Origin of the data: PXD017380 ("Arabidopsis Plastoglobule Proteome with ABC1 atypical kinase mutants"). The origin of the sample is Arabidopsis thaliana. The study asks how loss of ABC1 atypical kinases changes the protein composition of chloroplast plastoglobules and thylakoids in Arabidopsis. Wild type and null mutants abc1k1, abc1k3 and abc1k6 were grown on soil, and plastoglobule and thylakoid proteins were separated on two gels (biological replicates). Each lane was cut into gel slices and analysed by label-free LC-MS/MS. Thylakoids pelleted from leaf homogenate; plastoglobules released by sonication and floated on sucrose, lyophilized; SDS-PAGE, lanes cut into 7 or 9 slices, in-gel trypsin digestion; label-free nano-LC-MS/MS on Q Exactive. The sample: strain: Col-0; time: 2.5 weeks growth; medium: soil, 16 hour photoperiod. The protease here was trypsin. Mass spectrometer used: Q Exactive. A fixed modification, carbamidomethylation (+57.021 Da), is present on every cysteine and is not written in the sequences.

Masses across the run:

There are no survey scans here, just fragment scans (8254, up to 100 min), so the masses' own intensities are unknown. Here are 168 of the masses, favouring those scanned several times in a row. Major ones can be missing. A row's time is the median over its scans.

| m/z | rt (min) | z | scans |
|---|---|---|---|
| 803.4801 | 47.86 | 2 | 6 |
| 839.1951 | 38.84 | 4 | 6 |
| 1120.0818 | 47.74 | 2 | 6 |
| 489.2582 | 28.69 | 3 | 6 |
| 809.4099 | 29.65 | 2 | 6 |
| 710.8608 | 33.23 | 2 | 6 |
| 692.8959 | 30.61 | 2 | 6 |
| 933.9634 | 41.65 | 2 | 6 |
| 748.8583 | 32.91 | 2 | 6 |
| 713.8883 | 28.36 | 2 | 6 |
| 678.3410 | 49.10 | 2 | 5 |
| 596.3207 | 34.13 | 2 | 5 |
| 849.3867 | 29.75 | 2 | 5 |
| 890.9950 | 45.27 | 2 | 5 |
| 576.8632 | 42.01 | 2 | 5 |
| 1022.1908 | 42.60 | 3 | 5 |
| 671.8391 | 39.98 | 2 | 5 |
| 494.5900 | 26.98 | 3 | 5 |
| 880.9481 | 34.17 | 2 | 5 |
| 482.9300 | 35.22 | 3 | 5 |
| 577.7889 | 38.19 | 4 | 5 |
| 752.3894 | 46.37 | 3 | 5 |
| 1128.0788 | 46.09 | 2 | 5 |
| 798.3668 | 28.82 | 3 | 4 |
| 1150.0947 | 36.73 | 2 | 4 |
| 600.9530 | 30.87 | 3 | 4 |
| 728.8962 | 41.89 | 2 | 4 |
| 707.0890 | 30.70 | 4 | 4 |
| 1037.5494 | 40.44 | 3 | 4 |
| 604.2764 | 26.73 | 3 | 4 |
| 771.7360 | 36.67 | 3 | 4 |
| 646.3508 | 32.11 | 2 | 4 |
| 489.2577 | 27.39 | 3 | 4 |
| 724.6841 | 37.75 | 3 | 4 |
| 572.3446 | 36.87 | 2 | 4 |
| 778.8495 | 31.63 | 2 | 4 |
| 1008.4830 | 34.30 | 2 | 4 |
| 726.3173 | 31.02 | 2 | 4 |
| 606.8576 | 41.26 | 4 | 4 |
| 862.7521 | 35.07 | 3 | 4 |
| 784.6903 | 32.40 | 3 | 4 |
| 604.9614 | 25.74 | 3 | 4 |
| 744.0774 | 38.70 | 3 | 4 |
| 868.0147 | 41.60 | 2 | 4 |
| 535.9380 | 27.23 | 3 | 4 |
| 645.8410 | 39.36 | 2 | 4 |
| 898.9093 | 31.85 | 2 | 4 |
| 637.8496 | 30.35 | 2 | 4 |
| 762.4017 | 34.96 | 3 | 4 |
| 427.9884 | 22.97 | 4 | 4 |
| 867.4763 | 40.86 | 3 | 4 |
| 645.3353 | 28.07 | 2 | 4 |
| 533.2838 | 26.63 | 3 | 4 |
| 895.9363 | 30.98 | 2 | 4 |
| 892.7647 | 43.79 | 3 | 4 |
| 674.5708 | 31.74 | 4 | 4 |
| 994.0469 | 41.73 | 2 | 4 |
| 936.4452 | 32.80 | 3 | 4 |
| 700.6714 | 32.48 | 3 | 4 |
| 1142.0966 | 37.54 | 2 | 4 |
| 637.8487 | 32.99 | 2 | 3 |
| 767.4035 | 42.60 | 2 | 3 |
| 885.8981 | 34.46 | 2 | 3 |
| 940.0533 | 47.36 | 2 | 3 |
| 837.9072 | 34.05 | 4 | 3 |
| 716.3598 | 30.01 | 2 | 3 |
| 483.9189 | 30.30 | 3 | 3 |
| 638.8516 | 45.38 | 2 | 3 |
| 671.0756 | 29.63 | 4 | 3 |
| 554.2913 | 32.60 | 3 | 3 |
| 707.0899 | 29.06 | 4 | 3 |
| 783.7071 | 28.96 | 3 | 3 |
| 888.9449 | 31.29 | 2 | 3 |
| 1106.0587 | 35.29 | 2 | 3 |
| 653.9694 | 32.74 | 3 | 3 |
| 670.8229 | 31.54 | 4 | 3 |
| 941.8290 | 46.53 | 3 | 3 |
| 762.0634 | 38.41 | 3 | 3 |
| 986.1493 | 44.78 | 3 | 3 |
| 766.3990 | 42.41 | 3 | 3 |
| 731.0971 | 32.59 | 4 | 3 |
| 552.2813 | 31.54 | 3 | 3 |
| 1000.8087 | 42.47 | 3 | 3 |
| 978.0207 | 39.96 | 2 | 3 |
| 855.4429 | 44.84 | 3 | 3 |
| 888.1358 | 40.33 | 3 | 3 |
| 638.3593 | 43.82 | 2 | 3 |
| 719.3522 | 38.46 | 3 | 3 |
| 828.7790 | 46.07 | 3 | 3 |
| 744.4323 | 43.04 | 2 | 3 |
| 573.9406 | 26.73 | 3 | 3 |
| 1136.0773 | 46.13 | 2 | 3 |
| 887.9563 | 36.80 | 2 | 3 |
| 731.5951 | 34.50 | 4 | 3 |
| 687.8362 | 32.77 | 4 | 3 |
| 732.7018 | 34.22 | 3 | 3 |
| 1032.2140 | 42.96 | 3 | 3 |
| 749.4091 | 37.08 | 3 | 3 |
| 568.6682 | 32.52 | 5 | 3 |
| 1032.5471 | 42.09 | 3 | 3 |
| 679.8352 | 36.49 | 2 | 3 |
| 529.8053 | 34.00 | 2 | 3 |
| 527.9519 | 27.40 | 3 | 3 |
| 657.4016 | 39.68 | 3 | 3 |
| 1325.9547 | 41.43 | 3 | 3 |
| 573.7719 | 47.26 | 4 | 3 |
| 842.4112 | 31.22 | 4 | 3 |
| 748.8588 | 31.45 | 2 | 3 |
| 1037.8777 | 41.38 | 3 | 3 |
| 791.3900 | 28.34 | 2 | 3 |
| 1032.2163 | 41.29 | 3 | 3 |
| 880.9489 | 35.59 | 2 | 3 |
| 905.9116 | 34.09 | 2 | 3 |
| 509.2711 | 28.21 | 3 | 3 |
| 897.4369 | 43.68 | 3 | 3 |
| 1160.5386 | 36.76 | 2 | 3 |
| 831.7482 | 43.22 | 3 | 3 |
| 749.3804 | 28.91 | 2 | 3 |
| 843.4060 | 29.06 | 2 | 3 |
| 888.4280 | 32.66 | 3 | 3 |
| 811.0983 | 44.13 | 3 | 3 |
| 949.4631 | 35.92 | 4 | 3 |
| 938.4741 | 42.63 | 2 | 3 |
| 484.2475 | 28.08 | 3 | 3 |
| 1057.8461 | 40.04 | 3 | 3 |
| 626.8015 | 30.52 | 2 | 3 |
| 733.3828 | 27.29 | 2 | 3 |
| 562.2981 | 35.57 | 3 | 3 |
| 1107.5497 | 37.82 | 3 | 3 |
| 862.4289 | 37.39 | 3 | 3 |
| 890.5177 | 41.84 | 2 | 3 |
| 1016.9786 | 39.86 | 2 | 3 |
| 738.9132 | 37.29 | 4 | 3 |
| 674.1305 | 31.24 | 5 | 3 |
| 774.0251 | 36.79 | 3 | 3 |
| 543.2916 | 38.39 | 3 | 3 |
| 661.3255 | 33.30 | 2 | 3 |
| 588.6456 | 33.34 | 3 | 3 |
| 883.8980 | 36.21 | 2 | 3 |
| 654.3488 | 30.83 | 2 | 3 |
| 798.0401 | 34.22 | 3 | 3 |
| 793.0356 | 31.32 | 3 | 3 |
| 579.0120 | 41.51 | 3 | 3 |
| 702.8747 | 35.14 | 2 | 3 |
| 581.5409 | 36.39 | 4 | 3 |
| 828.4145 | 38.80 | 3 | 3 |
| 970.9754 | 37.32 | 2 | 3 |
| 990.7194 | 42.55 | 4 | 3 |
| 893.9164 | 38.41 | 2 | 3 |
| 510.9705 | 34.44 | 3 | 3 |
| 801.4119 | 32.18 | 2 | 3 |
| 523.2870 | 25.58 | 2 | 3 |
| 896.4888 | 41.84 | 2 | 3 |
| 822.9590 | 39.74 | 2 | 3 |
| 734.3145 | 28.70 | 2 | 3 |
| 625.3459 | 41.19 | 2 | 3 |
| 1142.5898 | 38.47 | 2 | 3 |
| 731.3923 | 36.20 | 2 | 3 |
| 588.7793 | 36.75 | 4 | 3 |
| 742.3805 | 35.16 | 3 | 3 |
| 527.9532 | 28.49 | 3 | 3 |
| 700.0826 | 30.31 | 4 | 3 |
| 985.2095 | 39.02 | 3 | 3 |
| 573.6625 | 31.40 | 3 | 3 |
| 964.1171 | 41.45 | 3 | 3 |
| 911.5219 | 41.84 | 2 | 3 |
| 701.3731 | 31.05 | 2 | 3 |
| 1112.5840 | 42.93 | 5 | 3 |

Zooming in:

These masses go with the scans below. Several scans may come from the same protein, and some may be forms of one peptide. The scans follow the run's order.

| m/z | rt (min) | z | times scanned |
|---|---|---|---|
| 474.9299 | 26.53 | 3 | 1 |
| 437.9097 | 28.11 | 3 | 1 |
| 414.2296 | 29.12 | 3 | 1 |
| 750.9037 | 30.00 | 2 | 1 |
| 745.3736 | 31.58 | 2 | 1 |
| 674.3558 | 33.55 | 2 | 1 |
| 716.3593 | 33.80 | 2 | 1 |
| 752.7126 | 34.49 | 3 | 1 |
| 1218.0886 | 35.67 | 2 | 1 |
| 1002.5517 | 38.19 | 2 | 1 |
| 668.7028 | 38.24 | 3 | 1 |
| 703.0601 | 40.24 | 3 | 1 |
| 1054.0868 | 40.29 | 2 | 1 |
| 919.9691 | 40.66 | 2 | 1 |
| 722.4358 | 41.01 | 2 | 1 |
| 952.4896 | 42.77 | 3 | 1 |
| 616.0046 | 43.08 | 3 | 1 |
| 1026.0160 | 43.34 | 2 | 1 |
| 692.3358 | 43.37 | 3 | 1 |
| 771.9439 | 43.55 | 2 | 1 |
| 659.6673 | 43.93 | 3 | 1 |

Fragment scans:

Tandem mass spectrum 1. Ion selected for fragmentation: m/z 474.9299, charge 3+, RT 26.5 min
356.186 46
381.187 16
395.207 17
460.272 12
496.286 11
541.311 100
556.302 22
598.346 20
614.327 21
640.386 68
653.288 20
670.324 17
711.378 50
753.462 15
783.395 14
Peptide matches:
- LQENANLVGSHLK	0.90
Protein: Alanine--glyoxylate aminotransferase 2 homolog 3, mitochondrial (At3g08860, Q9SR86)
Peak annotations:
ion	m/z
internal VGSH	381.19
internal GSHL	395.21
y5	541.31
y6	640.39
b6-NH3	653.29
b6	670.32
y7	753.46
b7	783.40

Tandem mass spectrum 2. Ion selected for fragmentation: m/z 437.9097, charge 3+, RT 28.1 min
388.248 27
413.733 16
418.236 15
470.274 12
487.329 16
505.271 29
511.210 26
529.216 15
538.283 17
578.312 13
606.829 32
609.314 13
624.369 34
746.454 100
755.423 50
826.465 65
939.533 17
Peptide matches:
- VGSELAMHVVAAK	0.99
Protein: Elongation factor Ts, mitochondrial (EFTS, Q5XF75)
Peak annotations:
ion	m/z
y4	388.25
y8++	413.73
y9++	470.27
y5	487.33
y11++	578.31
y12++	606.83
y7	755.42
y8	826.47
y9	939.53

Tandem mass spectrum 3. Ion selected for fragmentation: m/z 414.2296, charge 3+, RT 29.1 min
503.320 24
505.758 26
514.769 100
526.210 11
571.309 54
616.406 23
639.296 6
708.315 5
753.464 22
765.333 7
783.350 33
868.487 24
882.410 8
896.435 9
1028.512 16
Peptide matches:
- VICDHLSLGVK	0.99
Protein: UDP-arabinopyranose mutase 2 (RGP2, Q9LFW1)
Peak annotations:
ion	m/z
y5	503.32
y9-H2O++	505.76
y9++	514.77
internal ICDH	526.21
y10++	571.31
y6	616.41
y7	753.46
y8	868.49
y9	1028.51

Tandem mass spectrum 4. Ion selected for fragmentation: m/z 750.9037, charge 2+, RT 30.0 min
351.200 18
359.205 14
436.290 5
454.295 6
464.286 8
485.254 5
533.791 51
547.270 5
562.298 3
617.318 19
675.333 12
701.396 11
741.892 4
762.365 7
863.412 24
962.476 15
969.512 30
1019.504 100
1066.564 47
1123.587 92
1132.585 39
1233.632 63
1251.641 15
Peptide matches:
- GPITIGVTSGASTPDK	0.99
Protein: 4-hydroxy-3-methylbut-2-enyl diphosphate reductase, chloroplastic (ISPH, Q94B35)
Peak annotations:
ion	m/z
b4-H2O	351.20
b5-H2O	464.29
y5	547.27
y13++	617.32
y7	675.33
p-H2O++	741.89
y8	762.37
y9	863.41
y10	962.48
y11	1019.50
y12	1132.59
y13	1233.63

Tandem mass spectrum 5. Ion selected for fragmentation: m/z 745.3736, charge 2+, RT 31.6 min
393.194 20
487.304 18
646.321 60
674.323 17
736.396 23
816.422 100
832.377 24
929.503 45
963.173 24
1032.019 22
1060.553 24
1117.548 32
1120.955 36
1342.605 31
Peptide matches:
- TAAEGMLAVAQNEGK	0.90
Protein: Elongation factor Ts, mitochondrial (EFTS, Q5XF75)
Peak annotations:
ion	m/z
y6	646.32
b7	674.32
y8	816.42
y9	929.50
y10	1060.55
y11	1117.55

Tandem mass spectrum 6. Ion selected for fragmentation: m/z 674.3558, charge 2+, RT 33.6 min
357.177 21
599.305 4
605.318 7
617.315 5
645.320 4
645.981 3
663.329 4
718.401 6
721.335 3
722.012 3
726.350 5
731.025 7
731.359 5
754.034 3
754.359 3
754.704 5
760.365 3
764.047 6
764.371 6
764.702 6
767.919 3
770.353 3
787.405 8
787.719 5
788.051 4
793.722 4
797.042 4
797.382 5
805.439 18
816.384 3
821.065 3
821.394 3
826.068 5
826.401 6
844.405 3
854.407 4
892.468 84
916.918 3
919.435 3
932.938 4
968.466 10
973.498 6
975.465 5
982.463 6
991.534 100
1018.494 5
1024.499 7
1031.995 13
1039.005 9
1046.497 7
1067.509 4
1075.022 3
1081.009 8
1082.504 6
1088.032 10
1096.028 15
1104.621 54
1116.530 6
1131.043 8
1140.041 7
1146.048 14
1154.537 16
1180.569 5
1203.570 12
Peptide matches:
- DQIVSSLTEVEK	0.99
Protein: Calcium sensing receptor, chloroplastic (CAS, Q9FN48)
Peak annotations:
ion	m/z
b3	357.18
y5	605.32
y6	718.40
y7	805.44
y8	892.47
b9	973.50
y9	991.53
y10	1104.62

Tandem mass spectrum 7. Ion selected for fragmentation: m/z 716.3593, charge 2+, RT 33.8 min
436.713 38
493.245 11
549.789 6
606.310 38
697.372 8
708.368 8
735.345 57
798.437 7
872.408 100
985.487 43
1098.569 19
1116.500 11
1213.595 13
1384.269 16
Peptide matches:
- AFDLLHEGTCLR	0.99
Protein: Alcohol dehydrogenase class-3 (ADH2, Q96533)
Peak annotations:
ion	m/z
y7++	436.71
y8++	493.25
y9++	549.79
y5	606.31
b6	697.37
y6	735.35
y7	872.41
y8	985.49
y9	1098.57
y10	1213.60

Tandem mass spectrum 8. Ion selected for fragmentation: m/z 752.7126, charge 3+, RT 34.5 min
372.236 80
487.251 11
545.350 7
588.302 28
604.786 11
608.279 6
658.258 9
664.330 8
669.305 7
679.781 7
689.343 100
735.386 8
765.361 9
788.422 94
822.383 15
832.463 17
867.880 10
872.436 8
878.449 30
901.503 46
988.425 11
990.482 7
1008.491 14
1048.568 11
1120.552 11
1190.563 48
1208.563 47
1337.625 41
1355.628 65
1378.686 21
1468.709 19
Peptide matches:
- AEEAINHLGADSFLVTTDPQK	0.90
Protein: Probable cinnamyl alcohol dehydrogenase 9 (CAD9, P42734)
Peak annotations:
ion	m/z
y4	487.25
y5	588.30
b12++	604.79
b13-H2O++	669.31
y6	689.34
b7	765.36
y7	788.42
b8	878.45
y8	901.50
y9	1048.57
b12-H2O	1190.56
b12	1208.56
b13-H2O	1337.63
b13	1355.63
y13	1378.69
b14	1468.71

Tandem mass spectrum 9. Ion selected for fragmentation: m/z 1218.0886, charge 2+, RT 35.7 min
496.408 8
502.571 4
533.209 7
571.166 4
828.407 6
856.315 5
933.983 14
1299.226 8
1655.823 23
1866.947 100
Peptide matches: unassigned

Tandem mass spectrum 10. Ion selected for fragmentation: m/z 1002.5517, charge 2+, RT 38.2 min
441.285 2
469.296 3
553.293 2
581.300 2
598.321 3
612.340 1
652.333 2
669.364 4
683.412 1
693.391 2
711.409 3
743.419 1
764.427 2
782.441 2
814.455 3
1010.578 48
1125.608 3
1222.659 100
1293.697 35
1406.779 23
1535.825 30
Peptide matches:
- AGINIELAPDPVANQLNVR	0.90
Protein: Protease Do-like 8, chloroplastic (DEGP8, Q9LU10)
Peak annotations:
ion	m/z
b6-NH3	581.30
b6	598.32
a7	683.41
b7-H2O	693.39
b7	711.41
y6	743.42
b8-H2O	764.43
b8	782.44
y7	814.46
y9	1010.58
y10	1125.61
y11	1222.66
y12	1293.70
y13	1406.78
y14	1535.83

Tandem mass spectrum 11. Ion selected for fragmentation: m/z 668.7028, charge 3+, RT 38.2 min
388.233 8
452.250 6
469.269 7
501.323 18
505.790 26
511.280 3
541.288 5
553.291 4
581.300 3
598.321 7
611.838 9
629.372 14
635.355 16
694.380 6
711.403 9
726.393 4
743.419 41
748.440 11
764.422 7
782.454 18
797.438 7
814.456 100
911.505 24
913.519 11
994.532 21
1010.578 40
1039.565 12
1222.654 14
The same neutral mass as scan 10, at another charge and at about the same time. Shared peaks include scan 10's b6, b7, b8, y6, y7, y9 and y11.
Peptide matches:
- AGINIELAPDPVANQLNVR	0.99
Protein: Protease Do-like 8, chloroplastic (DEGP8, Q9LU10)
Peak annotations:
ion	m/z
y3	388.23
b5-NH3	452.25
b5	469.27
y4	501.32
y9++	505.79
b6-NH3	581.30
b6	598.32
y11++	611.84
y5	629.37
b7-NH3	694.38
b7	711.40
y6-NH3	726.39
y6	743.42
b8-H2O	764.42
b8	782.45
y7-NH3	797.44
y7	814.46
y8	913.52
b10	994.53
y9	1010.58
y11	1222.65
Probable second peptide in the scan: AIIQYLPYVTR (2+, m/z 668.89): y5 635.36, y6 748.44, y7 911.51, y8 1039.57

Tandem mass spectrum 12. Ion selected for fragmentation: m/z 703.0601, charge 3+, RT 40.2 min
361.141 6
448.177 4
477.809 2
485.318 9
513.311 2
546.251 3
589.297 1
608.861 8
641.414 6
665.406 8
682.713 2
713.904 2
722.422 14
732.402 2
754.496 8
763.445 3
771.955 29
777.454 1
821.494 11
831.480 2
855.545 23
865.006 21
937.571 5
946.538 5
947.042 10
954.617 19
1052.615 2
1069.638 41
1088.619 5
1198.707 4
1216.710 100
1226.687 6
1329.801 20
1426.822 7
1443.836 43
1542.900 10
Peptide matches:
- NTYSVVNIFDVTLRPQLK	0.99
Protein: Protease Do-like 8, chloroplastic (DEGP8, Q9LU10)
Peak annotations:
ion	m/z
b4-H2O	448.18
y8++	477.81
y4	485.32
y10++	608.86
y5	641.41
y11++	665.41
y12-NH3++	713.90
y12++	722.42
y6	754.50
y13-NH3++	763.45
y13++	771.96
y14++	821.49
y7	855.55
y15++	865.01
y8-NH3	937.57
y16++	946.54
y16++ 13C	947.04
y8	954.62
y9-NH3	1052.62
y9	1069.64
y10-H2O	1198.71
y10	1216.71
y11	1329.80
y12-NH3	1426.82
y12	1443.84
y13	1542.90

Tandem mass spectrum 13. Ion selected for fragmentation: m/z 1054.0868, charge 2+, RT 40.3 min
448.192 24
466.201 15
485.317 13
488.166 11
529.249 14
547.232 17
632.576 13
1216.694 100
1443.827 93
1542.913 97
Same neutral mass as scan 12, at another charge and at about the same time. Recurring here: scan 12's y4, y10, y12 and y13.
Peptide matches:
- NTYSVVNIFDVTLRPQLK	0.90
Protein: Protease Do-like 8, chloroplastic (DEGP8, Q9LU10)
Peak annotations:
ion	m/z
b4-H2O	448.19
b4	466.20
y4	485.32
y10	1216.69
y12	1443.83
y13	1542.91

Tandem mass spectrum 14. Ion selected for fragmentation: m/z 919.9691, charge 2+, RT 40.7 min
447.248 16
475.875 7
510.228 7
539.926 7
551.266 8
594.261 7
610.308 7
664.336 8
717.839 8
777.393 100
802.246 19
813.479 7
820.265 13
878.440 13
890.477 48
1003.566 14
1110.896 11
Peptide matches:
- ADAVTYNTLISGLSNSGR	0.60
Protein: Pentatricopeptide repeat-containing protein At1g64580 (At1g64580, Q0WKZ3), if the peptide is right
Peak annotations:
ion	m/z
y8	777.39
y9	890.48
y10	1003.57

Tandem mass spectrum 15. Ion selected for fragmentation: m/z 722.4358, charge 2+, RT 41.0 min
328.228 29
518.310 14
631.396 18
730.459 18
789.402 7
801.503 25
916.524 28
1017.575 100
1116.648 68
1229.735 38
Peptide matches:
- TLLVTDAVIFVPR	0.99
Protein: hypothetical protein (AT9943_LOCUS9770, A0A7G2EEM9)
Peak annotations:
ion	m/z
b3	328.23
y4	518.31
y5	631.40
y6	730.46
y7	801.50
y8	916.52
y9	1017.58
y10	1116.65
y11	1229.74

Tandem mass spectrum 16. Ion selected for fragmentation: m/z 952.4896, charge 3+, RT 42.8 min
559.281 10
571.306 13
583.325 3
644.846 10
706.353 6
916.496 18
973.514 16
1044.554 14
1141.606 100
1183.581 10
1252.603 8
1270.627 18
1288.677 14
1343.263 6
Peptide matches:
- LGDPSVATVEDVSPTVFPAGPLFPTEGR	0.90
Protein: Protease Do-like 8, chloroplastic (DEGP8, Q9LU10)
Peak annotations:
ion	m/z
y5	559.28
y11++	571.31
internal PAGPLF	583.33
y12++	644.85
y6	706.35
y8	916.50
y9	973.51
y10	1044.55
y11	1141.61
b12	1183.58
b13-H2O	1252.60
b13	1270.63
y12	1288.68

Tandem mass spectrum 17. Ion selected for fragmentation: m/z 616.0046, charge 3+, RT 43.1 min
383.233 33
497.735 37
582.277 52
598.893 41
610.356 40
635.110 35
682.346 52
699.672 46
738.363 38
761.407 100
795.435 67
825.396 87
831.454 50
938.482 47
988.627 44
Peptide matches:
- NLANPTALLLSGVM[+15.9949]M[+15.9949]LR	0.90
Protein: Isocitrate dehydrogenase [NAD] catalytic subunit 5, mitochondrial (IDH5, Q945K7) (or a close relative)
Peak annotations:
ion	m/z
y4	582.28
b7	682.35
y6	738.36
b8	795.44
y7	825.40
y8	938.48

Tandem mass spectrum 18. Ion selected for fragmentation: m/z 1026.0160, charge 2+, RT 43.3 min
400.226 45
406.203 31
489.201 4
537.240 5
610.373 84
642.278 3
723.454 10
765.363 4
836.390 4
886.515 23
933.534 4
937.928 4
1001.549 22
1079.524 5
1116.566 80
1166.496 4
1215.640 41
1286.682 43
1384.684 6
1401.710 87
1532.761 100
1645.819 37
Peptide matches:
- IYELMDAVDDYIPIPQR	0.99
Protein: Elongation factor Tu, chloroplastic (TUFA, P17745)
Peak annotations:
ion	m/z
y3	400.23
b3	406.20
internal ELMD	489.20
internal YELM	537.24
y5	610.37
y6	723.45
b6	765.36
b7	836.39
y7	886.52
y8	1001.55
y9	1116.57
y10	1215.64
y11	1286.68
y12-NH3	1384.68
y12	1401.71
y13	1532.76
y14	1645.82

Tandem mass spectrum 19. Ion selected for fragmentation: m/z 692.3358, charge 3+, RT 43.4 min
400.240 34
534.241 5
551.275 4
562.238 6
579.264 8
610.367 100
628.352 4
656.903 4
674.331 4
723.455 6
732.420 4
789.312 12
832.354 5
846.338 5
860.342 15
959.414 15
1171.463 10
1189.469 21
Peptide matches:
- IYELMDAVDDYIPIPQR with an aluminium ion in place of three protons (+23.958 Da) (unlocalised)	0.40
Protein: Elongation factor Tu, chloroplastic (TUFA, P17745), if the peptide is right
Peak annotations:
ion	m/z
y5	610.37
y6	723.46
b6	789.31
a7	832.35
b7	860.34
b8	959.41
b10-H2O	1171.46
b10	1189.47

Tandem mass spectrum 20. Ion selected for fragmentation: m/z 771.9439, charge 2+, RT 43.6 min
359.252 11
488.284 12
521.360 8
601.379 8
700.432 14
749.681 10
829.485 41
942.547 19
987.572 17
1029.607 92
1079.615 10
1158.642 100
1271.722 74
Peptide matches:
- TGILESLEVIELAR	0.99
Protein: Dipeptide epimerase (Q9LJQ4)
Peak annotations:
ion	m/z
y4	488.28
y6	700.43
y7	829.49
y8	942.55
y9	1029.61
y10	1158.64
y11	1271.72

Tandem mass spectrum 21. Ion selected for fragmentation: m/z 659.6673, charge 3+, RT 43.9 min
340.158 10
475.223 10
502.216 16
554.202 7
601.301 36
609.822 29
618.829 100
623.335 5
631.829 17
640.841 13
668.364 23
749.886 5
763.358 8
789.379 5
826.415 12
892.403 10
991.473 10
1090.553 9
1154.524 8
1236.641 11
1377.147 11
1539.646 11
Peptide matches: not identified

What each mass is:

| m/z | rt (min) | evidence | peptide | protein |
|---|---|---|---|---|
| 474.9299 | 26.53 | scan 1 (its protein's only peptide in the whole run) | LQENANLVGSHLK | At3g08860 (rests on one peptide) |
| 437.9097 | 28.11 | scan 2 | VGSELAMHVVAAK | EFTS |
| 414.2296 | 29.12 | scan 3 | VICDHLSLGVK | RGP2 |
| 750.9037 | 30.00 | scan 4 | GPITIGVTSGASTPDK | ISPH |
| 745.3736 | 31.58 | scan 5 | TAAEGMLAVAQNEGK | EFTS |
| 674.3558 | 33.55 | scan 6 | DQIVSSLTEVEK | CAS |
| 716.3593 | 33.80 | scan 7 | AFDLLHEGTCLR | ADH2 |
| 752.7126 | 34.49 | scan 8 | AEEAINHLGADSFLVTTDPQK | CAD9 |
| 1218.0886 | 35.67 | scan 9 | unassigned | - |
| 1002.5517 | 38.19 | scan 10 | AGINIELAPDPVANQLNVR | DEGP8 |
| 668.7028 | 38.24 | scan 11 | AGINIELAPDPVANQLNVR | DEGP8 |
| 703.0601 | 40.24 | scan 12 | NTYSVVNIFDVTLRPQLK | DEGP8 |
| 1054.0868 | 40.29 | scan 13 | NTYSVVNIFDVTLRPQLK | DEGP8 |
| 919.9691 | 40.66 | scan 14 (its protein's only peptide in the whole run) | ADAVTYNTLISGLSNSGR (uncertain) | At1g64580, if the peptide is right (rests on one peptide) |
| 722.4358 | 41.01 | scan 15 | TLLVTDAVIFVPR | hypothetical protein (A0A7G2EEM9) |
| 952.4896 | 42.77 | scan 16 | LGDPSVATVEDVSPTVFPAGPLFPTEGR | DEGP8 |
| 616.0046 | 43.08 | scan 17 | NLANPTALLLSGVM[+15.9949]M[+15.9949]LR | IDH5 (or a close relative) |
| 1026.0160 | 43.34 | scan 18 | IYELMDAVDDYIPIPQR | TUFA |
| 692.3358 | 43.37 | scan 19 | IYELMDAVDDYIPIPQR with an aluminium ion in place of three protons (+23.958 Da); the site is not settled (only a guess) | TUFA, if the peptide is right |
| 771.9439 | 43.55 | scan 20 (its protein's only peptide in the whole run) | TGILESLEVIELAR | Dipeptide epimerase (Q9LJQ4) (rests on one peptide) |
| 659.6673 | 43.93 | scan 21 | unassigned | - |

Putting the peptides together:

- Scans 2 and 5: 2 peptides of Elongation factor Ts, mitochondrial (EFTS, Q5XF75). These scans cover residues 125-139 and 275-287 of its 395 residues.
- Scans 10, 11, 12, 13 and 16: 3 peptides of Protease Do-like 8, chloroplastic (DEGP8, Q9LU10). These scans cover residues 91-118, 126-143 and 345-363 of its 448 residues.